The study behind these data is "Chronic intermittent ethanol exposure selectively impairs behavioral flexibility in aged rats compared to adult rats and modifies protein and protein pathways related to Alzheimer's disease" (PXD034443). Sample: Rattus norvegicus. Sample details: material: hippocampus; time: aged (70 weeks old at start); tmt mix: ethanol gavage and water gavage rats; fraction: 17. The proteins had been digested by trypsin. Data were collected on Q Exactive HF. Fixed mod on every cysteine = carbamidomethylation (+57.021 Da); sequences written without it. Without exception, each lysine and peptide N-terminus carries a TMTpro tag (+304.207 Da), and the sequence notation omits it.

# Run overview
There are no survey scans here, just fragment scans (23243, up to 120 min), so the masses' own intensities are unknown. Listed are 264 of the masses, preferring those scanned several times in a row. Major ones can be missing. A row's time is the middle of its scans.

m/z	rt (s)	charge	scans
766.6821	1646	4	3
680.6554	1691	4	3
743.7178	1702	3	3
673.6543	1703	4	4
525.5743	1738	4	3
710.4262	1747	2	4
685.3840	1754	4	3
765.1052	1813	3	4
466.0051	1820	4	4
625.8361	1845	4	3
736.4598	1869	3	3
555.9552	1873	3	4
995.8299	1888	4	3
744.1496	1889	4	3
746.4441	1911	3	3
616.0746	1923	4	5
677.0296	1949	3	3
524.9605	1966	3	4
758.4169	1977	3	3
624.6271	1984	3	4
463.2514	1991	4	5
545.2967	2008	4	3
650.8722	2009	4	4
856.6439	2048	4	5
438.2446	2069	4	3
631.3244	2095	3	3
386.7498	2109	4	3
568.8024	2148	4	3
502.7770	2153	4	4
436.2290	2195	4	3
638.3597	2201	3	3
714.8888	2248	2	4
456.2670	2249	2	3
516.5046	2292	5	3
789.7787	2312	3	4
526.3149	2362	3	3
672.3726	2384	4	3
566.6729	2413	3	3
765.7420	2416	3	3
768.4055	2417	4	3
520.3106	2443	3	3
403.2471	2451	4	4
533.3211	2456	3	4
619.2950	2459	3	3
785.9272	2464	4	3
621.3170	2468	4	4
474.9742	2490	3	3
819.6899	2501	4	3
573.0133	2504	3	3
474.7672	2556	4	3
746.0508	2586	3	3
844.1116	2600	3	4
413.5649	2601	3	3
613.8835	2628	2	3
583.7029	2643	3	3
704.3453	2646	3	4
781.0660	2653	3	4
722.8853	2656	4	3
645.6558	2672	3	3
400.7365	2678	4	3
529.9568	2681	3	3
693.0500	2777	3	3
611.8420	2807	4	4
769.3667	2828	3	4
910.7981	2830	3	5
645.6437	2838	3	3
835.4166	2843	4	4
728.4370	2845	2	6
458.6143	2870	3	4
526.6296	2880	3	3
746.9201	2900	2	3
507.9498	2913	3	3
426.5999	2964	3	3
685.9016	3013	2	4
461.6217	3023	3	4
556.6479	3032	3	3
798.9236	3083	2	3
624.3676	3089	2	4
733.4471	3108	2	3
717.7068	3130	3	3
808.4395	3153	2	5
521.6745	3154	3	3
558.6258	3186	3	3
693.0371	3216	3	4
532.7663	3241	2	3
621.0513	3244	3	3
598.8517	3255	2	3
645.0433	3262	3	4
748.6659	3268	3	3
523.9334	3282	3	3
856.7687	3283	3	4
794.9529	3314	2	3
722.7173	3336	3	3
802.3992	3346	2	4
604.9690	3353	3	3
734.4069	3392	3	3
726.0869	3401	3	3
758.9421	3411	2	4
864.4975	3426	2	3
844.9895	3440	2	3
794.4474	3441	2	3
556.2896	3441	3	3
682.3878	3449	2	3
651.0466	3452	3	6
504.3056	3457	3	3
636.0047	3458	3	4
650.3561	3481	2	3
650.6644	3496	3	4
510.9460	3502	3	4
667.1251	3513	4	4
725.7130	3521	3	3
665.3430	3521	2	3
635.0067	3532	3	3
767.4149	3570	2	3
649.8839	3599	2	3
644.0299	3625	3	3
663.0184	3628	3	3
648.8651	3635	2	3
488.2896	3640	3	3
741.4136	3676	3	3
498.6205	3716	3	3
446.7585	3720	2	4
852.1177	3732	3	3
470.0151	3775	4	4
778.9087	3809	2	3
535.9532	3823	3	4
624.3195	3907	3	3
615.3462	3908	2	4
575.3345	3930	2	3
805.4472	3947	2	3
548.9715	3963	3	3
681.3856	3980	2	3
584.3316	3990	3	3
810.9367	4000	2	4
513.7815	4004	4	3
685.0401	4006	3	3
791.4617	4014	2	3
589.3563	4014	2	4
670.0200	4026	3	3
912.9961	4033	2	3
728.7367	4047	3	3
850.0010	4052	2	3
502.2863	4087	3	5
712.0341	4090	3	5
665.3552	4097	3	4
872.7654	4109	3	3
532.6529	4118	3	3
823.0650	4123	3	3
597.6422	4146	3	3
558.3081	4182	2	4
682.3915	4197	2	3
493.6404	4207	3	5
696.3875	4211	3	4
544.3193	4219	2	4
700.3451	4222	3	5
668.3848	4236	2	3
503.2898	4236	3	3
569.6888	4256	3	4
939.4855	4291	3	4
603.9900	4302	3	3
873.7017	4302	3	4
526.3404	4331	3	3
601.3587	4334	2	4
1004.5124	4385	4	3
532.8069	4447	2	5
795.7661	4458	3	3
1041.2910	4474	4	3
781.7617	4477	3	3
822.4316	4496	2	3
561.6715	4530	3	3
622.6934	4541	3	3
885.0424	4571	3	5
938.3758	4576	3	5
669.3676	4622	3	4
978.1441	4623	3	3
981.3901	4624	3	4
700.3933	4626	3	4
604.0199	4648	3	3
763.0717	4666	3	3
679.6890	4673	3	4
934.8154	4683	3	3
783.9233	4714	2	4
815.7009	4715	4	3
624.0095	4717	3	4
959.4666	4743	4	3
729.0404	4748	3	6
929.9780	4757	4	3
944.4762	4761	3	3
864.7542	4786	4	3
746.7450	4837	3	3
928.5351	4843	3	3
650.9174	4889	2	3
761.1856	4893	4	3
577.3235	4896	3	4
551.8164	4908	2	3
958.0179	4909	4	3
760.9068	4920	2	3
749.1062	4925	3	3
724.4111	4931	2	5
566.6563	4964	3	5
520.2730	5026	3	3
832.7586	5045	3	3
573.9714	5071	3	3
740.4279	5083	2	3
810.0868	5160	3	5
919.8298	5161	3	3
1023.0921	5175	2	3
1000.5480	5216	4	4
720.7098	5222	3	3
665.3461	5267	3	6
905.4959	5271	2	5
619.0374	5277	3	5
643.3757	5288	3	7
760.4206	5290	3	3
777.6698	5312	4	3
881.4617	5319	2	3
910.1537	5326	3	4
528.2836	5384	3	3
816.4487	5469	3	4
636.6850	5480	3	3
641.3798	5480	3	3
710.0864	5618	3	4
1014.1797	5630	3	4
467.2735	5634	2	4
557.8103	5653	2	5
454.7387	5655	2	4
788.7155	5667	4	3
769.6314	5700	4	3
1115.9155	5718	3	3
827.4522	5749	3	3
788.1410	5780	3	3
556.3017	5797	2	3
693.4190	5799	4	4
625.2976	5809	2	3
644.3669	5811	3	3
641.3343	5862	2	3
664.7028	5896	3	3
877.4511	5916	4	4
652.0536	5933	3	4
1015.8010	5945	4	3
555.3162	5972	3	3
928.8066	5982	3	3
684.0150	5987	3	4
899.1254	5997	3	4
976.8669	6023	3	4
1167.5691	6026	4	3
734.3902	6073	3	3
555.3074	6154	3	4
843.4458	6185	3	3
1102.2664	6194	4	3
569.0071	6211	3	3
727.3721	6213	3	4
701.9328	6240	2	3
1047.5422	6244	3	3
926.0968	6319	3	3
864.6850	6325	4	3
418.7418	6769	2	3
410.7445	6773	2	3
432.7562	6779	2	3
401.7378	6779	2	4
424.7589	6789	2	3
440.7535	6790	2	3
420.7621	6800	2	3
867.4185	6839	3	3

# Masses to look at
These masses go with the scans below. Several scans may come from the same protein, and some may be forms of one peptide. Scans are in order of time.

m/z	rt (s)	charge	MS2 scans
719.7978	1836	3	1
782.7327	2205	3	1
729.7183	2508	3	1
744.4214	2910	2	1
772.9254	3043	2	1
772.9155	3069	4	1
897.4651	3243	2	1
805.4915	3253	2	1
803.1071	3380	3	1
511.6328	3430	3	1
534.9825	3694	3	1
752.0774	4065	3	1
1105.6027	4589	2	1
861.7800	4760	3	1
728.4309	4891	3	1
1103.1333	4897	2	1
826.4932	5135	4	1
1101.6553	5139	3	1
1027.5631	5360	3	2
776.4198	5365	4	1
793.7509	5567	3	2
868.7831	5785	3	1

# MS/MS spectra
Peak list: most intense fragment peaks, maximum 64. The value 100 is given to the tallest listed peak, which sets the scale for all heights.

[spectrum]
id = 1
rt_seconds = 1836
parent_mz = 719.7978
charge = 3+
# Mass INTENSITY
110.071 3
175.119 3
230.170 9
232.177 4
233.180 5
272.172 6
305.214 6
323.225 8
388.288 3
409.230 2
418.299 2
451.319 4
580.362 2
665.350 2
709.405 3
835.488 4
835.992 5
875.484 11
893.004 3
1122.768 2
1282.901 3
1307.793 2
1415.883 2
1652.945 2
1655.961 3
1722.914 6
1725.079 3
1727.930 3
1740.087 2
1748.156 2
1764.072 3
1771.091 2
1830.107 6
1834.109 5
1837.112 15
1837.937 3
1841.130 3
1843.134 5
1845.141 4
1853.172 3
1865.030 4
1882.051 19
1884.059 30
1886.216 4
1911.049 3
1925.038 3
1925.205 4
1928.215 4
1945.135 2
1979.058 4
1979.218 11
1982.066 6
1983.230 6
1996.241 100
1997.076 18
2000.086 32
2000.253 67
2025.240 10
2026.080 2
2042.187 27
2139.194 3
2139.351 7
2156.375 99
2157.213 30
Proposed sequence: LKKPLQQHPR (fairly high, 90%)
Source protein: Sorbin and SH3 domain containing 1 (Sorbs1, A0ABK0LDC1)
Fragment annotation: {"y1": 175.119, "y2": 272.172, "y3": 409.230, "y5": 665.350, "y7": 875.484, "y8": 1307.793, "y9": 1740.087, "b1": 418.299, "b3": 1282.901, "b8": 1886.216, "Imm-H": 110.071, "tag ion": 305.214}

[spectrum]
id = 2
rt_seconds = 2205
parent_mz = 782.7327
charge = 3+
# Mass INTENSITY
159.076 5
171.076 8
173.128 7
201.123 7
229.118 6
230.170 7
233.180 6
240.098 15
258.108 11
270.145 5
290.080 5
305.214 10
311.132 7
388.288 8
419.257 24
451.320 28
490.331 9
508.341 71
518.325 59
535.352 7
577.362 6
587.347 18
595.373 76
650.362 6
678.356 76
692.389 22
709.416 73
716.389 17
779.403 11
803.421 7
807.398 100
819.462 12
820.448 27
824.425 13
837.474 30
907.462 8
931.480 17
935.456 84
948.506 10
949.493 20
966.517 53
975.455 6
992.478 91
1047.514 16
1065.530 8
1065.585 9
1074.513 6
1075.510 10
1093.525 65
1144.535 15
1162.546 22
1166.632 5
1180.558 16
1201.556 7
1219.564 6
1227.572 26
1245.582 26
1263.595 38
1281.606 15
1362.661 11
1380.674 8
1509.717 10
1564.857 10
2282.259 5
Proposed sequence: NVCEQGTSTVEQNSGK (high, 99%)
Source protein: TP53-binding protein 1 (Tp53bp1, F1M842)
Fragment annotation: {"y1": 451.320, "y2": 508.341, "y3": 595.373, "y4": 709.416, "y5": 837.474, "y6": 966.517, "y7": 1065.585, "y8": 1166.632, "b1": 419.257, "b2": 518.325, "b3": 678.356, "b4": 807.398, "b5": 935.456, "b6": 992.478, "b7": 1093.525, "b8": 1180.558, "b9": 1281.606, "b10": 1380.674, "b11": 1509.717, "y3-H2O": 577.362, "y4-NH3": 692.389, "y5-H2O": 819.462, "y5-NH3": 820.448, "y6-H2O": 948.506, "y6-NH3": 949.493, "b6-NH3": 975.455, "b7-H2O": 1075.510, "b8-H2O": 1162.546, "b9-H2O": 1263.595, "b10-H2O": 1362.661, "a2": 490.331, "a3": 650.362, "a4": 779.403, "a5": 907.462, "a7": 1065.530, "int. GT": 159.076, "int. TV-CO": 173.128, "int. TV": 201.123, "int. VE": 229.118, "int. EQ-H2O": 240.098, "int. EQ": 258.108, "int. CE": 290.080, "tag ion": 305.214}

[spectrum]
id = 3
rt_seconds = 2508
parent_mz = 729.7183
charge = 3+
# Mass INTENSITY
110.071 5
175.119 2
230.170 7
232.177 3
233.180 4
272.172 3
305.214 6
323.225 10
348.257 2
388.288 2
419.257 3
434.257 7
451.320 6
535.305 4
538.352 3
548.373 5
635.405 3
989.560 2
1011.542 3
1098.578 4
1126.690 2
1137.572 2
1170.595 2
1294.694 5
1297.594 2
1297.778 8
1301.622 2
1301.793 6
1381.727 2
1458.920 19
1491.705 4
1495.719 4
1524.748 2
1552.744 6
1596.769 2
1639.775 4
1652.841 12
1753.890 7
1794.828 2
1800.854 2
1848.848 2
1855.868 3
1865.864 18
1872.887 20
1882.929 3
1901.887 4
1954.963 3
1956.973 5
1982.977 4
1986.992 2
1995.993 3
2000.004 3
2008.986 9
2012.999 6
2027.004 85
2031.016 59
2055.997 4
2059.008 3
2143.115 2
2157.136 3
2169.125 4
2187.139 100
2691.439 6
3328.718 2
Proposed sequence: ETPSSSPVSPQESPK with a sodium ion in place of a proton (+21.982 Da); the site is not settled (low, 40%)
Source protein: Sorbin and SH3 domain containing 1 (Sorbs1, A0ABK0LDC1), if the peptide is right
Fragment annotation: {"y1": 451.320, "y2": 548.373, "y3": 635.405, "y6": 1011.542, "y7": 1098.578, "y9": 1294.694, "y10": 1381.727, "y13": 1652.841, "y14": 1753.890, "b1": 434.257, "b2": 535.305, "b12": 1552.744, "b13": 1639.775, "a12": 1524.748, "precursor": 2187.139, "tag ion": 305.214}

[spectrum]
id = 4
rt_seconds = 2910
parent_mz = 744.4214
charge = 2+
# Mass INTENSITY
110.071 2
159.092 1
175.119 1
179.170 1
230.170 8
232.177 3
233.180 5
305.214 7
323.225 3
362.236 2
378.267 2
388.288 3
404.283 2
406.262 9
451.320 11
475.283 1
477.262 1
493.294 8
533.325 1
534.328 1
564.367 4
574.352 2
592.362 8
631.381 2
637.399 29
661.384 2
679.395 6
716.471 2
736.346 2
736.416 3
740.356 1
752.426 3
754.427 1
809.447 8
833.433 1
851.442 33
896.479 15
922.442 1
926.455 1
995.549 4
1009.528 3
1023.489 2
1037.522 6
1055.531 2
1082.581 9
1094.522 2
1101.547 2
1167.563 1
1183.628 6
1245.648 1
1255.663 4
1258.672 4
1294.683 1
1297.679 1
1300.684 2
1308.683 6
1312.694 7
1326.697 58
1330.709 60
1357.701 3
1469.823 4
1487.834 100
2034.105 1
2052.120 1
Proposed sequence: TSVGDSWK (low, 55%); or TVSGSDWK (very low, 15%)
Fragment annotation under the best match: {"y1": 451.320, "y2": 637.399, "y5": 896.479, "y6": 995.549, "y7": 1082.581, "b1": 406.262, "b2": 493.294, "b3": 592.362, "b6": 851.442, "b7": 1037.522, "b2-H2O": 475.283, "b3-H2O": 574.352, "b6-H2O": 833.433, "a1": 378.267, "a3": 564.367, "a7": 1009.528, "precursor": 1487.834, "Imm-W": 159.092, "tag ion": 305.214}

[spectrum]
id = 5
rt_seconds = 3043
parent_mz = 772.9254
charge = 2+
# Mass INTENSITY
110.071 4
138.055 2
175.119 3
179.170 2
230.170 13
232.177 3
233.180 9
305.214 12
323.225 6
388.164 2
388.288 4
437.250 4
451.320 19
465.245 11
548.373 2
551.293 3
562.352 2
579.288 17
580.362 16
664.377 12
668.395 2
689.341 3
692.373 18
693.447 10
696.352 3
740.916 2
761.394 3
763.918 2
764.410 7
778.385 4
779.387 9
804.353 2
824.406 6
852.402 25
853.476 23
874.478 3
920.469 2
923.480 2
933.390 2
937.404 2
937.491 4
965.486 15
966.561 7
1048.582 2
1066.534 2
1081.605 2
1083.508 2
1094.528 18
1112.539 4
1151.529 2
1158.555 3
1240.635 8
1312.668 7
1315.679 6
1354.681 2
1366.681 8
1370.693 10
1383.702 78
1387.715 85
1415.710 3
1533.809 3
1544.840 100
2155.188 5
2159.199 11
Proposed sequence: CNICIEK (high, 99%)
Source protein: E3 ubiquitin-protein ligase ARIH2 (Arih2, A0A8I6A0Y1)
Fragment annotation: {"y1": 451.320, "y2": 580.362, "y3": 693.447, "y4": 853.476, "y5": 966.561, "b1": 465.245, "b2": 579.288, "b3": 692.373, "b4": 852.402, "b5": 965.486, "b6": 1094.528, "y2-H2O": 562.352, "a1": 437.250, "a2": 551.293, "a3": 664.377, "a4": 824.406, "a5": 937.491, "a6": 1066.534, "precursor-H2O++": 763.918, "precursor-NH3++": 764.410, "precursor": 1544.840, "int. NIC": 388.164, "tag ion": 305.214}

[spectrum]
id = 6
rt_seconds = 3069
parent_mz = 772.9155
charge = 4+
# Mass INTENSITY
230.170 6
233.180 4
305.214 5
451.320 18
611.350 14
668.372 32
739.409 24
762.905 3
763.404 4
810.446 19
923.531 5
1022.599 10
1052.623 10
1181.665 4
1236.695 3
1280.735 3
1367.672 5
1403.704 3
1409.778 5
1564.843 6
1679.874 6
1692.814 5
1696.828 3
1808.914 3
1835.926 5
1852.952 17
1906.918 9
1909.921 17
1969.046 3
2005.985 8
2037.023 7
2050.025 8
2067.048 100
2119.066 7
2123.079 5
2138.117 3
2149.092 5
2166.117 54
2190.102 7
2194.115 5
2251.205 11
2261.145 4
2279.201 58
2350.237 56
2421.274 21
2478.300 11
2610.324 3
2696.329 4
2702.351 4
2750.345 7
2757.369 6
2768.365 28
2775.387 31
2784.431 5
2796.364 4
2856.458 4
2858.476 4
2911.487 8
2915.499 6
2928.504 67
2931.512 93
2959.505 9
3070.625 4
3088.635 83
Proposed sequence: AKEDEVEDRGDVDVLAAGCK (high, 99%)
Source protein: TP53-binding protein 1 (Tp53bp1, F1M842)
Fragment annotation: {"y1": 451.320, "y2": 611.350, "y3": 668.372, "y4": 739.409, "y5": 810.446, "y6": 923.531, "y7": 1022.599, "y9": 1236.695, "y12": 1564.843, "y13": 1679.874, "y14": 1808.914, "y16": 2037.023, "b4": 1052.623, "b5": 1181.665, "b6": 1280.735, "b7": 1409.778, "b8++": 762.905, "b11": 1852.952, "b13": 2067.048, "b14": 2166.117, "b15": 2279.201, "b16": 2350.237, "b17": 2421.274, "b18": 2478.300, "b11-NH3": 1835.926, "b13-NH3": 2050.025, "b14-NH3": 2149.092, "a14": 2138.117, "a15": 2251.205, "precursor": 3088.635, "tag ion": 305.214, "b8++ 13C": 763.404}

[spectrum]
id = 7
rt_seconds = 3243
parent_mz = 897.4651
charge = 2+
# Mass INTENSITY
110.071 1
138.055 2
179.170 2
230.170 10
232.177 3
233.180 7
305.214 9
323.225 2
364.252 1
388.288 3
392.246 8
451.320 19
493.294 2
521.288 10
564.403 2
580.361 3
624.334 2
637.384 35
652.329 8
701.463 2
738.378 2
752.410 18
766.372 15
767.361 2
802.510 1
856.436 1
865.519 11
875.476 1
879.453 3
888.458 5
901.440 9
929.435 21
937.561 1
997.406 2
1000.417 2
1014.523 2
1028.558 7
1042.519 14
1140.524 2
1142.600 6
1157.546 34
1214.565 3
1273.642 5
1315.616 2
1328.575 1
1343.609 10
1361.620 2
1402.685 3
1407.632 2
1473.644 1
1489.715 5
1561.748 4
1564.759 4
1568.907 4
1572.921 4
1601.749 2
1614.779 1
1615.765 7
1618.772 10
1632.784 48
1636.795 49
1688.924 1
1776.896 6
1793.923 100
Proposed sequence: SEMNYIDGEK (high, 99%)
Source protein: Sorbin and SH3 domain containing 1 (Sorbs1, A0ABK0LDC1)
Fragment annotation: {"y1": 451.320, "y2": 580.361, "y3": 637.384, "y4": 752.410, "y6": 1028.558, "y7": 1142.600, "y8": 1273.642, "y9": 1402.685, "b1": 392.246, "b2": 521.288, "b3": 652.329, "b4": 766.372, "b5": 929.435, "b6": 1042.519, "b7": 1157.546, "b8": 1214.565, "b9": 1343.609, "b7-NH3": 1140.524, "a1": 364.252, "a2": 493.294, "a3": 624.334, "a4": 738.378, "a5": 901.440, "a6": 1014.523, "a9": 1315.616, "precursor-H2O++": 888.458, "precursor": 1793.923, "tag ion": 305.214}

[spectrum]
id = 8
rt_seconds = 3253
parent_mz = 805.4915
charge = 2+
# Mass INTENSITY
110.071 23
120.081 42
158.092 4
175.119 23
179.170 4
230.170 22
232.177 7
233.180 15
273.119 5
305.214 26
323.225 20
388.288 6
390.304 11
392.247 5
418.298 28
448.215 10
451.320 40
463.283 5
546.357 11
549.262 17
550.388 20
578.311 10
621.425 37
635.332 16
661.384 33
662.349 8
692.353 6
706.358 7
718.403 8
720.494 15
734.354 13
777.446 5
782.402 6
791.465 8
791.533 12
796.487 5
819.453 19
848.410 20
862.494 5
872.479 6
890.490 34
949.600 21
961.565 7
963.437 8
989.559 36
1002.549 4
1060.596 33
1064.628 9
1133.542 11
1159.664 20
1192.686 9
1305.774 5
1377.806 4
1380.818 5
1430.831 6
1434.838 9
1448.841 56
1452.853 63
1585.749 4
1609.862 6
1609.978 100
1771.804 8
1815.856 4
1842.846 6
Proposed sequence: LQDGTAVAVK (high, 99%)
Source protein: AarF domain containing kinase 5 (Adck5, G3V9I7)
Fragment annotation: {"y1": 451.320, "y2": 550.388, "y3": 621.425, "y4": 720.494, "y5": 791.533, "y7": 949.600, "y8": 1064.628, "y9": 1192.686, "b1": 418.298, "b2": 546.357, "b3": 661.384, "b4": 718.403, "b5": 819.453, "b6": 890.490, "b7": 989.559, "b8": 1060.596, "b9": 1159.664, "b6-H2O": 872.479, "a1": 390.304, "a6": 862.494, "a7": 961.565, "precursor-H2O++": 796.487, "precursor": 1609.978, "tag ion": 305.214}

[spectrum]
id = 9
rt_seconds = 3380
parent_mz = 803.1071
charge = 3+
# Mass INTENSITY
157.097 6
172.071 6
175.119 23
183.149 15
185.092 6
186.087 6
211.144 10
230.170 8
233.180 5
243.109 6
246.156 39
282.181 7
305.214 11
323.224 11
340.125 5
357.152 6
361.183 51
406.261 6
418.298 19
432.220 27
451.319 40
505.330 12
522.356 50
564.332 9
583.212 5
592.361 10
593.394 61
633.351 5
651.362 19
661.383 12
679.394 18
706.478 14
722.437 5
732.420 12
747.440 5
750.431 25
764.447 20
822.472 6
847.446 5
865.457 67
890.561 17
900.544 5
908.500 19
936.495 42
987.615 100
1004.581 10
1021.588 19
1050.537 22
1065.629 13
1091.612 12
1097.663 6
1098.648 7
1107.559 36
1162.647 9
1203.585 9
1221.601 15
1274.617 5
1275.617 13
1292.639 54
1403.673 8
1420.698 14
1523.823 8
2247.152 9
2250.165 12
Proposed sequence: LSSSADANGNAQPSPLAAK (high, 99%)
Source protein: Sorbin and SH3 domain containing 1 (Sorbs1, A0ABK0LDC1)
Fragment annotation: {"y1": 451.319, "y2": 522.356, "y3": 593.394, "y4": 706.478, "y6": 890.561, "y7": 987.615, "b1": 418.298, "b2": 505.330, "b3": 592.361, "b4": 679.394, "b5": 750.431, "b6": 865.457, "b7": 936.495, "b8": 1050.537, "b9": 1107.559, "b10": 1221.601, "b11": 1292.639, "b12": 1420.698, "y8-H2O": 1097.663, "y8-NH3": 1098.648, "b4-H2O": 661.383, "b5-H2O": 732.420, "b6-H2O": 847.446, "b10-H2O": 1203.585, "b11-H2O": 1274.617, "b11-NH3": 1275.617, "b12-NH3": 1403.673, "a5": 722.437, "a7": 908.500, "int. PS-CO": 157.097, "int. NG": 172.071, "int. PL-CO": 183.149, "int. PS": 185.092, "int. AN": 186.087, "int. PL": 211.144, "int. ANG": 243.109, "int. PLA": 282.181, "int. ANGN": 357.152, "tag ion": 305.214}

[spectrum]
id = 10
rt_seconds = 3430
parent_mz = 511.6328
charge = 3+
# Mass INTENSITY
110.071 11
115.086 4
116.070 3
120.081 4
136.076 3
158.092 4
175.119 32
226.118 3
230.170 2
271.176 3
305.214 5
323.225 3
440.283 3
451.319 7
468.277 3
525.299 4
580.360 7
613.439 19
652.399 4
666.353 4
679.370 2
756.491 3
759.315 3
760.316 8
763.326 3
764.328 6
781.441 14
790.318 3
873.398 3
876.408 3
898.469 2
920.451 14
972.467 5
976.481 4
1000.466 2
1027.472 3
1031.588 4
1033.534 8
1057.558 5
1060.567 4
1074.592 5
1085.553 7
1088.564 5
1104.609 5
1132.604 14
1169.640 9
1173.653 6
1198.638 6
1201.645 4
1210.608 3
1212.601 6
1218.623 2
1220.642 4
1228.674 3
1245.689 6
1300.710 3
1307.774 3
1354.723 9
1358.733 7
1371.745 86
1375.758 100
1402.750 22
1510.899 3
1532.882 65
Proposed sequence: HNNLDLVIIR with a sodium ion in place of a proton (+21.982 Da) (unlocalised) (fairly high, 90%)
Source protein: Isocitrate dehydrogenase [NAD] subunit beta, mitochondrial (Idh3B, Q68FX0)
Fragment annotation: {"y1": 175.119, "y5": 613.439, "b5": 920.451, "b6": 1033.534, "b7": 1132.604, "b8": 1245.689, "y1-NH3": 158.092, "y2-NH3": 271.176, "y9-NH3": 1074.592, "a7": 1104.609, "precursor": 1532.882, "Imm-H": 110.071, "tag ion": 305.214}

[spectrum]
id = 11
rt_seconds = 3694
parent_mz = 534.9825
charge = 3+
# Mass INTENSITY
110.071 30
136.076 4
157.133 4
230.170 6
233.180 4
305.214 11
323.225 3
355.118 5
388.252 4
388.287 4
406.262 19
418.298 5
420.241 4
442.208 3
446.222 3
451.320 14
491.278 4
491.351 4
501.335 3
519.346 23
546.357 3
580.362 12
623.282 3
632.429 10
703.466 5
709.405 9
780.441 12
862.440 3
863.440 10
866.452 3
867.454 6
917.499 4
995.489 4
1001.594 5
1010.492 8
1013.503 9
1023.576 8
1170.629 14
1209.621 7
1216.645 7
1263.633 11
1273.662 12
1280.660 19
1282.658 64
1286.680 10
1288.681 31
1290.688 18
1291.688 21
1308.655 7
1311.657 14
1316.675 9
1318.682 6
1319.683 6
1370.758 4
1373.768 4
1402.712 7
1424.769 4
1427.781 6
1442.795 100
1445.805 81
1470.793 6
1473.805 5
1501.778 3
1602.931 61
Proposed sequence: LQIQVDEK, carrying a sodium ion in place of a proton (+21.982 Da) at an undetermined site (very low, 35%)
Source protein: Iron-sulfur cluster assembly enzyme ISCU (Iscu, F6T7V8), if the peptide is right
Fragment annotation: {"y1": 451.320, "y2": 580.362, "b1": 418.298, "b2": 546.357, "b6": 1023.576, "precursor": 1602.931, "tag ion": 305.214}

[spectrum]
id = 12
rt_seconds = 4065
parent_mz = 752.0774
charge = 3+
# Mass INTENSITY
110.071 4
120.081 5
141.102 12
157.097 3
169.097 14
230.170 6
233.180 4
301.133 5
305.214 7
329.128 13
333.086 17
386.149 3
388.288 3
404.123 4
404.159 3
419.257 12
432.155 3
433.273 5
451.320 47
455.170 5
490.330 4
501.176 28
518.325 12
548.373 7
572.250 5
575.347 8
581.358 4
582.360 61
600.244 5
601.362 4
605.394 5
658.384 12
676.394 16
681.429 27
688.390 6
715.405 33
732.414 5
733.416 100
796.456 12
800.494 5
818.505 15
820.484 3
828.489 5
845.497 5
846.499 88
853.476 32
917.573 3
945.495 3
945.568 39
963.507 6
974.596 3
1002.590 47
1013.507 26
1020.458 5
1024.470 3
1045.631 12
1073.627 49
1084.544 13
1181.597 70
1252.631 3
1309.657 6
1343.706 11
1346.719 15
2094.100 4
Proposed sequence: NVGTGLVGAPACGDVMK (high, 99%)
Source protein: Iron-sulfur cluster assembly enzyme ISCU (Iscu, F6T7V8)
Fragment annotation: {"y1": 451.320, "y2": 582.360, "y3": 681.429, "y4": 796.456, "y5": 853.476, "y6": 1013.507, "y7": 1084.544, "y8": 1181.597, "y9": 1252.631, "y10": 1309.657, "b1": 419.257, "b2": 518.325, "b3": 575.347, "b4": 676.394, "b5": 733.416, "b6": 846.499, "b7": 945.568, "b8": 1002.590, "b9": 1073.627, "b4-H2O": 658.384, "b5-H2O": 715.405, "b6-H2O": 828.489, "a2": 490.330, "a6": 818.505, "a7": 917.573, "a8": 974.596, "a9": 1045.631, "int. AP-CO": 141.102, "int. VG": 157.097, "int. AP": 169.097, "int. PAC": 329.128, "int. CGD": 333.086, "int. PACG": 386.149, "int. ACGD": 404.123, "int. CGDV": 432.155, "int. PACGD": 501.176, "int. PACGDV": 600.244, "tag ion": 305.214}

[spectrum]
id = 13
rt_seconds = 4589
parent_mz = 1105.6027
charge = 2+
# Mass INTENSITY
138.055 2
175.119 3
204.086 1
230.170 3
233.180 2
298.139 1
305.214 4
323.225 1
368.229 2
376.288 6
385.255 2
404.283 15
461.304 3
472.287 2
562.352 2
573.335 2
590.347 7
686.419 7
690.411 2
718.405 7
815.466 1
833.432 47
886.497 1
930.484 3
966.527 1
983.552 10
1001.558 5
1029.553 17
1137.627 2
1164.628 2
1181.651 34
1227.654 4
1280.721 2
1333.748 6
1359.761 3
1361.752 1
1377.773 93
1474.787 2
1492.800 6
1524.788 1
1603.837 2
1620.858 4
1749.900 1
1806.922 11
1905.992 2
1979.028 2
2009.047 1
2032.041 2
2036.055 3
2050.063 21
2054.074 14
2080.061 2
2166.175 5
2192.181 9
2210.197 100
Proposed sequence: VGEQDPVPTPAELTSPIR (high, 99%)
Source protein: Sorbin and SH3 domain containing 1 (Sorbs1, A0ABK0LDC1)
Fragment annotation: {"y1": 175.119, "y3": 385.255, "y4": 472.287, "y5": 573.335, "y6": 686.419, "y7": 815.466, "y8": 886.497, "y9": 983.552, "y11": 1181.651, "y12": 1280.721, "y13": 1377.773, "y14": 1492.800, "y15": 1620.858, "y16": 1749.900, "y17": 1806.922, "b1": 404.283, "b2": 461.304, "b3": 590.347, "b4": 718.405, "b5": 833.432, "b6": 930.484, "b7": 1029.553, "b9": 1227.654, "b12": 1524.788, "y3-NH3": 368.229, "y9-NH3": 966.527, "y11-NH3": 1164.628, "y13-H2O": 1359.761, "y14-H2O": 1474.787, "y15-NH3": 1603.837, "a1": 376.288, "a3": 562.352, "a4": 690.411, "a7": 1001.558, "precursor": 2210.197, "int. PAE": 298.139, "tag ion": 305.214}

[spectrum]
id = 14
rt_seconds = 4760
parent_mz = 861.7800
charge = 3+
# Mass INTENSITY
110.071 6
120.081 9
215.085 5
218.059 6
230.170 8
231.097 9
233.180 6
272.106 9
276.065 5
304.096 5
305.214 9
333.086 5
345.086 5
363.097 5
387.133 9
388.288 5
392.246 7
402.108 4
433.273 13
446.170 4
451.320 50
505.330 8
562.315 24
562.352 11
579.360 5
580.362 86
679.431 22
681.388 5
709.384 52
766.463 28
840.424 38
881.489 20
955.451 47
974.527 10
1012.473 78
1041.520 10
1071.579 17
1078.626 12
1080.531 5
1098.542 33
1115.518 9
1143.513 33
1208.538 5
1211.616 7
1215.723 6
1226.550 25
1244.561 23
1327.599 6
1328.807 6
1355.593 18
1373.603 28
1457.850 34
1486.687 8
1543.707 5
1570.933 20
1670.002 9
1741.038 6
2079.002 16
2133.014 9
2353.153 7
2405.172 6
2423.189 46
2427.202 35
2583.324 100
Proposed sequence: PAEPESGTDRCSALEVEK (very low, 35%)
Fragment annotation: {"y1": 451.320, "y2": 580.362, "y3": 679.431, "b17": 2133.014, "y2-H2O": 562.352, "b4-H2O": 681.388, "b11-H2O": 1486.687, "precursor": 2583.324, "tag ion": 305.214}

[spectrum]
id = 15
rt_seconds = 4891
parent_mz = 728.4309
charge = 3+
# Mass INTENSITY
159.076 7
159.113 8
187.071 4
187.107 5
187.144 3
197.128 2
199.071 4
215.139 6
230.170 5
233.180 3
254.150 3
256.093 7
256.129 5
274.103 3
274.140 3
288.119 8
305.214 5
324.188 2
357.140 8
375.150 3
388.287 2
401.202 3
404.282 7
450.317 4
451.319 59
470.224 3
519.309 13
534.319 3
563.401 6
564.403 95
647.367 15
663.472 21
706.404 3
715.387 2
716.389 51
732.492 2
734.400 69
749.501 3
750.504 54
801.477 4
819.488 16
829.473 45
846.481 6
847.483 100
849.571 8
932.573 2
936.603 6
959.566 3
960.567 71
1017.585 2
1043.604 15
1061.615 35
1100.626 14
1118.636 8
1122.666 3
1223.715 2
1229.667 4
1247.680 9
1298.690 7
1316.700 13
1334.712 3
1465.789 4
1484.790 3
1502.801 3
Proposed sequence: VDQSILTGESVSVIK (high, 99%)
Source protein: Sarcoplasmic/endoplasmic reticulum calcium ATPase 2 (Atp2a2, P11507) (or a close relative)
Fragment annotation: {"y1": 451.319, "y2": 564.403, "y3": 663.472, "y4": 750.504, "y5": 849.571, "y6": 936.603, "y8": 1122.666, "y9": 1223.715, "b1": 404.282, "b2": 519.309, "b3": 647.367, "b4": 734.400, "b5": 847.483, "b6": 960.567, "b7": 1061.615, "b8": 1118.636, "b9": 1247.680, "b10": 1334.712, "y4-H2O": 732.492, "b4-H2O": 716.389, "b5-H2O": 829.473, "b7-H2O": 1043.604, "b8-H2O": 1100.626, "b9-H2O": 1229.667, "b10-H2O": 1316.700, "b12-H2O": 1502.801, "a4": 706.404, "a5": 819.488, "a6": 932.573, "int. TG": 159.076, "int. SV-CO": 159.113, "int. GE": 187.071, "int. SV": 187.107, "int. LT-CO": 187.144, "int. LT-H2O": 197.128, "int. LT": 215.139, "int. GES-H2O": 256.093, "int. SVS-H2O": 256.129, "int. GES": 274.103, "int. SVS": 274.140, "int. TGE": 288.119, "int. TGES": 375.150, "int. LTGE": 401.202, "tag ion": 305.214}

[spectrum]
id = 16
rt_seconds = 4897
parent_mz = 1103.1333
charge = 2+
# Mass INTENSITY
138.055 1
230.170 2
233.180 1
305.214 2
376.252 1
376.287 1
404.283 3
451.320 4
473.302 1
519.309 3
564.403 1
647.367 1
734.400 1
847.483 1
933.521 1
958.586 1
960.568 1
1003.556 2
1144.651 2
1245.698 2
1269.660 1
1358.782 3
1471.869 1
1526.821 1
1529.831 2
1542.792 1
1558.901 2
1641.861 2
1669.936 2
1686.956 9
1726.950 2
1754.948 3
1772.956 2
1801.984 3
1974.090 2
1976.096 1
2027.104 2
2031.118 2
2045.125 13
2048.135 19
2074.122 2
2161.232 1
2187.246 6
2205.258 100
Relative to scan 15, this peptide measures about 21.98 Da heavier. The peaks in common include that scan's b1, b2, b3, b4, b5, b6, y1 and y2. Moved by the same mass: scan 15's b9 to 1269.660, y8 to 1144.651, y9 to 1245.698.
Proposed sequence: VDQSILTGESVSVIK with a sodium ion in place of a proton (+21.982 Da) (unlocalised) (fairly high, 90%)
Source protein: Sarcoplasmic/endoplasmic reticulum calcium ATPase 2 (Atp2a2, P11507) (or a close relative)
Fragment annotation: {"y1": 451.320, "y2": 564.403, "y8": 1144.651, "y9": 1245.698, "y10": 1358.782, "y11": 1471.869, "y12": 1558.901, "y13": 1686.956, "y14": 1801.984, "b1": 404.283, "b2": 519.309, "b3": 647.367, "b4": 734.400, "b5": 847.483, "b6": 960.568, "b9": 1269.660, "b12": 1542.792, "b13": 1641.861, "b14": 1754.948, "y13-NH3": 1669.936, "a1": 376.287, "a14": 1726.950, "precursor": 2205.258, "tag ion": 305.214}

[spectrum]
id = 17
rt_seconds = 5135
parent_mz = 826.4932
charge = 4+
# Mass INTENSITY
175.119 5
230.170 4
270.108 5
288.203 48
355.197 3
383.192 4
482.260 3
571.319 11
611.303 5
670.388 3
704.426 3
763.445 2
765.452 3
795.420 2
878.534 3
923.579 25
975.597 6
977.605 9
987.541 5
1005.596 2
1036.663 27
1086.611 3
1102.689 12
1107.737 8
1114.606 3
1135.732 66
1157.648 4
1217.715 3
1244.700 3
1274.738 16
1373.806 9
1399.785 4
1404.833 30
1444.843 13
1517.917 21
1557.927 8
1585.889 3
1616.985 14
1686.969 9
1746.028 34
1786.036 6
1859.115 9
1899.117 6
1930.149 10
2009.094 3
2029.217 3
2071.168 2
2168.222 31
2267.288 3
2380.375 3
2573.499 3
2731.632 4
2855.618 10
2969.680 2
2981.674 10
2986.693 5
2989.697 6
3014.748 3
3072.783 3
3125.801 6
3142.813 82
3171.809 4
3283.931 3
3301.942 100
Proposed sequence: AKDIVPGDIVEIAVGDKVPADIR (high, 99%)
Source protein: Sarcoplasmic/endoplasmic reticulum calcium ATPase 2 (Atp2a2, P11507)
Fragment annotation: {"y1": 175.119, "y2": 288.203, "y5": 571.319, "y6": 670.388, "y7": 1102.689, "y8": 1217.715, "y9": 1274.738, "y10": 1373.806, "y11": 1444.843, "y12": 1557.927, "y13": 1686.969, "y14": 1786.036, "y15": 1899.117, "y17": 2071.168, "y18": 2168.222, "y19": 2267.288, "y20": 2380.375, "b3": 923.579, "b4": 1036.663, "b5": 1135.732, "b8": 1404.833, "b9": 1517.917, "b10": 1616.985, "b11": 1746.028, "b12": 1859.115, "b13": 1930.149, "b14": 2029.217, "b17+++": 878.534, "a5": 1107.737, "int. PGD": 270.108, "int. PGDI": 383.192, "int. PGDIV": 482.260, "int. PGDIVE": 611.303, "int. VGDK": 704.426}

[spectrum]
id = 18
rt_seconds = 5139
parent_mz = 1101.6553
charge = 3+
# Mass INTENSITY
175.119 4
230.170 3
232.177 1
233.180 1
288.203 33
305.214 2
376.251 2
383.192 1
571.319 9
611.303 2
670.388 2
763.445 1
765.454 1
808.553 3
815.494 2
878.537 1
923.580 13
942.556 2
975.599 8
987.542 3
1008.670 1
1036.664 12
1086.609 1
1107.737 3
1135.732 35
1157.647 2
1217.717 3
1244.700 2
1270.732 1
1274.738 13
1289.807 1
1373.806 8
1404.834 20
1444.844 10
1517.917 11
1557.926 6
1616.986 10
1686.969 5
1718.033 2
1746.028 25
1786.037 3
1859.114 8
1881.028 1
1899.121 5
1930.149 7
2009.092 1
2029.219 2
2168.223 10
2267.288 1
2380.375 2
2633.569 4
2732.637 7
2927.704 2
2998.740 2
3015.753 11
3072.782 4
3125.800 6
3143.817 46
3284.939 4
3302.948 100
Same neutral mass as scan 17, in a different charge state and at about the same time. The peaks in common include scan 17's y11, y12, y13, y14, y15, y18, y19 and y20.
Proposed sequence: AKDIVPGDIVEIAVGDKVPADIR (high, 99%)
Source protein: Sarcoplasmic/endoplasmic reticulum calcium ATPase 2 (Atp2a2, P11507)
Fragment annotation: {"y1": 175.119, "y2": 288.203, "y5": 571.319, "y6": 670.388, "y8": 1217.717, "y9": 1274.738, "y10": 1373.806, "y11": 1444.844, "y12": 1557.926, "y13": 1686.969, "y14": 1786.037, "y15": 1899.121, "y18": 2168.223, "y19": 2267.288, "y20": 2380.375, "y22": 2927.704, "b1": 376.251, "b2": 808.553, "b3": 923.580, "b4": 1036.664, "b5": 1135.732, "b7": 1289.807, "b8": 1404.834, "b9": 1517.917, "b10": 1616.986, "b11": 1746.028, "b12": 1859.114, "b13": 1930.149, "b14": 2029.219, "b17": 2633.569, "b18": 2732.637, "b21": 3015.753, "b21-NH3": 2998.740, "a4": 1008.670, "a5": 1107.737, "a11": 1718.033, "precursor": 3302.948, "int. PGDI": 383.192, "int. PGDIVE": 611.303, "tag ion": 305.214}

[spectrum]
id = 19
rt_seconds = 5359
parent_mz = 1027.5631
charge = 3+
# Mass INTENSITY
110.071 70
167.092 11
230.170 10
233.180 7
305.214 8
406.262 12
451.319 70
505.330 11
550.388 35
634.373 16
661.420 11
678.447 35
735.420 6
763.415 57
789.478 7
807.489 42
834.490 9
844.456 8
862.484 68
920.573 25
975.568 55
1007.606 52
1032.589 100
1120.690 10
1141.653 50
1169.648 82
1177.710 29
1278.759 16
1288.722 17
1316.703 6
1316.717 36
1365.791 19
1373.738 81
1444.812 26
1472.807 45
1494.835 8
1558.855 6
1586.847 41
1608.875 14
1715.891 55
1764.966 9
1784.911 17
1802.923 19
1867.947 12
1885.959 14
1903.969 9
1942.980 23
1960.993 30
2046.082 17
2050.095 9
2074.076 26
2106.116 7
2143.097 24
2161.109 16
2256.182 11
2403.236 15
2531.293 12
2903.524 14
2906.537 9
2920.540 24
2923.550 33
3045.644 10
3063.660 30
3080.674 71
Proposed sequence: TVEEVLGHFGVNESTGLSLEQVK (high, 99%)
Source protein: Sarcoplasmic/endoplasmic reticulum calcium ATPase 2 (Atp2a2, P11507)
Fragment annotation: {"y1": 451.319, "y2": 550.388, "y3": 678.447, "y4": 807.489, "y5": 920.573, "y6": 1007.606, "y7": 1120.690, "y8": 1177.710, "y9": 1278.759, "y10": 1365.791, "y11": 1494.835, "y12": 1608.875, "y14": 1764.966, "y17": 2106.116, "b1": 406.262, "b2": 505.330, "b3": 634.373, "b4": 763.415, "b5": 862.484, "b6": 975.568, "b7": 1032.589, "b8": 1169.648, "b9": 1316.717, "b10": 1373.738, "b11": 1472.807, "b12": 1586.847, "b13": 1715.891, "b14": 1802.923, "b15": 1903.969, "b16": 1960.993, "b17": 2074.076, "b18": 2161.109, "b20": 2403.236, "b21": 2531.293, "y3-NH3": 661.420, "y4-H2O": 789.478, "b14-H2O": 1784.911, "b15-H2O": 1885.959, "b16-H2O": 1942.980, "b18-H2O": 2143.097, "b19-H2O": 2256.182, "a4": 735.420, "a5": 834.490, "a8": 1141.653, "a9": 1288.722, "a11": 1444.812, "a12": 1558.855, "a17": 2046.082, "precursor": 3080.674, "Imm-H": 110.071, "tag ion": 305.214}

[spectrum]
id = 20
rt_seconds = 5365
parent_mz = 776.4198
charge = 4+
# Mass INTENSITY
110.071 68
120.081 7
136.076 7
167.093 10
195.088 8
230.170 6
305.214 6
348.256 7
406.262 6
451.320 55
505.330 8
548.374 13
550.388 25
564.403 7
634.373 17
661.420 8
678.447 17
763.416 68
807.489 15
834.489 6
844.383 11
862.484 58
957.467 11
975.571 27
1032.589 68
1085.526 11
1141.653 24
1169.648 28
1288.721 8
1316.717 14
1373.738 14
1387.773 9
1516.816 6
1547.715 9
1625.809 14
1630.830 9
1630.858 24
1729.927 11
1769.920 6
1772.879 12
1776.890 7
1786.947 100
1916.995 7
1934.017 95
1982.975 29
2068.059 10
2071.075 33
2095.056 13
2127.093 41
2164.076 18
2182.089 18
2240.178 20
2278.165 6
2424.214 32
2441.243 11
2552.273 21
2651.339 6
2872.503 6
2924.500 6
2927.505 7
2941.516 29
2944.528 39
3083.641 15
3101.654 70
Compared with scan 19, the neutral mass is about 21.98 Da heavier. Shared peaks include that scan's b7, b8, b9, b10, y1, y2, y3 and y4. Moved by the same mass: scan 19's b16 to 1982.975, y11 to 1516.816, y12 to 1630.858, y14 to 1786.947.
Proposed sequence: TVEEVLGHFGVNESTGLSLEQVK with a sodium ion in place of a proton (+21.982 Da); the site is not settled (fairly high, 90%)
Source protein: Sarcoplasmic/endoplasmic reticulum calcium ATPase 2 (Atp2a2, P11507)
Fragment annotation: {"y1": 451.320, "y2": 550.388, "y3": 678.447, "y4": 807.489, "y11": 1516.816, "y12": 1630.858, "y13": 1729.927, "y14": 1786.947, "y15": 1934.017, "y16": 2071.075, "b1": 406.262, "b2": 505.330, "b3": 634.373, "b4": 763.416, "b5": 862.484, "b6": 975.571, "b7": 1032.589, "b8": 1169.648, "b9": 1316.717, "b10": 1373.738, "b16": 1982.975, "y3-NH3": 661.420, "y14-NH3": 1769.920, "y15-NH3": 1916.995, "b19-H2O": 2278.165, "a5": 834.489, "a8": 1141.653, "a9": 1288.721, "int. GH-CO": 167.093, "int. GH": 195.088, "Imm-H": 110.071, "Imm-F": 120.081, "tag ion": 305.214}

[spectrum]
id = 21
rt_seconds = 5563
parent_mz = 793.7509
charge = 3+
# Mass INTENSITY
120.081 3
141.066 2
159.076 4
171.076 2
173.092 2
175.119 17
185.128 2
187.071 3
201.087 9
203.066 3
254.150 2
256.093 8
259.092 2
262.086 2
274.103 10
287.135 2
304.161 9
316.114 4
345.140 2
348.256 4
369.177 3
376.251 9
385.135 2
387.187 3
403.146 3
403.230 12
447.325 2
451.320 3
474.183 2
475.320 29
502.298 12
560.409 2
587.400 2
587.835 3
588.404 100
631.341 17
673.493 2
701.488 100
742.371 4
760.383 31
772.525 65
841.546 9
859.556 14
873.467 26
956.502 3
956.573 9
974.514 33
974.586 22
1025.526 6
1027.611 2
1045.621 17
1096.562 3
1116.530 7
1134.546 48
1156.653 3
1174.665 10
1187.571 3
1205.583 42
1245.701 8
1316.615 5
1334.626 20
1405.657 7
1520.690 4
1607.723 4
Proposed sequence: AVLLASDAEACTLEEVVER (high, 99%)
Source protein: Inverted formin 2 (Inf2, A0ABK0LVR6)
Fragment annotation: {"y1": 175.119, "y2": 304.161, "y3": 403.230, "y4": 502.298, "y5": 631.341, "y6": 760.383, "y7": 873.467, "y8": 974.514, "y9": 1134.546, "y10": 1205.583, "y11": 1334.626, "y12": 1405.657, "y13": 1520.690, "y14": 1607.723, "b1": 376.251, "b2": 475.320, "b3": 588.404, "b4": 701.488, "b5": 772.525, "b6": 859.556, "b7": 974.586, "b8": 1045.621, "b9": 1174.665, "b10": 1245.701, "y2-NH3": 287.135, "y6-H2O": 742.371, "y8-H2O": 956.502, "y9-H2O": 1116.530, "y10-H2O": 1187.571, "y11-H2O": 1316.615, "b6-H2O": 841.546, "b7-H2O": 956.573, "b8-H2O": 1027.611, "b9-H2O": 1156.653, "a1": 348.256, "a2": 447.325, "a3": 560.409, "a4": 673.493, "int. AS-H2O": 141.066, "int. AS": 159.076, "int. AE-CO": 173.092, "int. LA": 185.128, "int. DA": 187.071, "int. AE": 201.087, "int. SD": 203.066, "int. ASD-H2O": 256.093, "int. EE": 259.092, "int. CT": 262.086, "int. ASD": 274.103, "int. DAE": 316.114, "int. ASDA": 345.140, "int. LASD": 387.187, "int. SDAE": 403.146}

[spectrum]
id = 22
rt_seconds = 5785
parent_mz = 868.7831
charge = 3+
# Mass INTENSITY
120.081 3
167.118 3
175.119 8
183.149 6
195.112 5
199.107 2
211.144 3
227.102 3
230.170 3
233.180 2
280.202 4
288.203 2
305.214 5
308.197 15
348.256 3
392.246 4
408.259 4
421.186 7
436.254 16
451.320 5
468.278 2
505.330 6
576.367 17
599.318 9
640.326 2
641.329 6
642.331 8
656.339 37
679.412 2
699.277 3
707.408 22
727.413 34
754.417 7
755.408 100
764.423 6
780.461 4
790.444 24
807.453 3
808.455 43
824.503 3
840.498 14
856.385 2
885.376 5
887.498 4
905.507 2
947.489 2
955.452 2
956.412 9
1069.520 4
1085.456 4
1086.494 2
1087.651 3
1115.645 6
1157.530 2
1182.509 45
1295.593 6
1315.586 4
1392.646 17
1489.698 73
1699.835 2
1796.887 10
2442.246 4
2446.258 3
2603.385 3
Proposed sequence: SLAMTPPLPPLPEASVYDMDR (high, 99%)
Source protein: Sorbin and SH3 domain containing 1 (Sorbs1, A0ABK0LDC1)
Fragment annotation: {"y1": 175.119, "y3": 421.186, "y5": 699.277, "y7": 885.376, "y8": 956.412, "y9": 1085.456, "y10": 1182.509, "y11": 1295.593, "y12": 1392.646, "y13": 1489.698, "y15": 1699.835, "y16": 1796.887, "b1": 392.246, "b2": 505.330, "b3": 576.367, "b4": 707.408, "b5": 808.455, "b6": 905.507, "b8": 1115.645, "b5-H2O": 790.444, "b6-H2O": 887.498, "a4": 679.412, "a5": 780.461, "a8": 1087.651, "int. PP-CO": 167.118, "int. PL-CO": 183.149, "int. PP": 195.112, "int. TP": 199.107, "int. PL": 211.144, "int. PE": 227.102, "int. PPL": 308.197, "tag ion": 305.214}

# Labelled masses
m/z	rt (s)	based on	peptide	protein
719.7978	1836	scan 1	LKKPLQQHPR	Sorbs1
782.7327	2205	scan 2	NVCEQGTSTVEQNSGK	Tp53bp1
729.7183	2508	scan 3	ETPSSSPVSPQESPK plus a sodium ion in place of a proton (+21.982 Da), site not determined (only a guess)	Sorbs1, if the peptide is right
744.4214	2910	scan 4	TSVGDSWK (uncertain)	-
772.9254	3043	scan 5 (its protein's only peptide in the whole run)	CNICIEK	Arih2 (rests on one peptide)
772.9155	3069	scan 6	AKEDEVEDRGDVDVLAAGCK	Tp53bp1
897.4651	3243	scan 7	SEMNYIDGEK	Sorbs1
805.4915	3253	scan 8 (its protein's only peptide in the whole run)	LQDGTAVAVK	Adck5 (rests on one peptide)
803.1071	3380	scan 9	LSSSADANGNAQPSPLAAK	Sorbs1
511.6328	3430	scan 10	HNNLDLVIIR with a sodium ion in place of a proton (+21.982 Da); the site is not settled	Idh3B
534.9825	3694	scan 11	LQIQVDEK, carrying a sodium ion in place of a proton (+21.982 Da) at an undetermined site (only a guess)	Iscu, if the peptide is right
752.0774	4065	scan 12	NVGTGLVGAPACGDVMK	Iscu
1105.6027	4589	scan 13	VGEQDPVPTPAELTSPIR	Sorbs1
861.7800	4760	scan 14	PAEPESGTDRCSALEVEK (only a guess)	-
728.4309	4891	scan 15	VDQSILTGESVSVIK	Atp2a2 (or a close relative)
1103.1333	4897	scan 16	VDQSILTGESVSVIK, carrying a sodium ion in place of a proton (+21.982 Da) at an undetermined site	Atp2a2 (or a close relative)
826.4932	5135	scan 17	AKDIVPGDIVEIAVGDKVPADIR	Atp2a2
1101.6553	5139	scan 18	AKDIVPGDIVEIAVGDKVPADIR	Atp2a2
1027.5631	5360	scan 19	TVEEVLGHFGVNESTGLSLEQVK	Atp2a2
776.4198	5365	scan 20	TVEEVLGHFGVNESTGLSLEQVK with a sodium ion in place of a proton (+21.982 Da); the site is not settled	Atp2a2
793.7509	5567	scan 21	AVLLASDAEACTLEEVVER	Inf2
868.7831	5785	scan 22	SLAMTPPLPPLPEASVYDMDR	Sorbs1

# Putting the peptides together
- Scans 1, 7, 9, 13 and 22: 5 peptides of Sorbin and SH3 domain containing 1 (Sorbs1, A0ABK0LDC1). These scans cover residues 113-131, 211-228, 310-319, 921-930 and 1318-1338 of its 1623 residues. Scan 3 may belong here too.
- Scans 2 and 6: 2 peptides of TP53-binding protein 1 (Tp53bp1, F1M842). These scans cover residues 587-606 and 1176-1191 of its 1972 residues.
- Scans 15, 16, 17, 18, 19 and 20: 3 peptides of Sarcoplasmic/endoplasmic reticulum calcium ATPase 2 (Atp2a2, P11507). These scans cover residues 8-30, 142-164 and 175-189 of its 1043 residues. 1 of the peptides could also come from a close relative.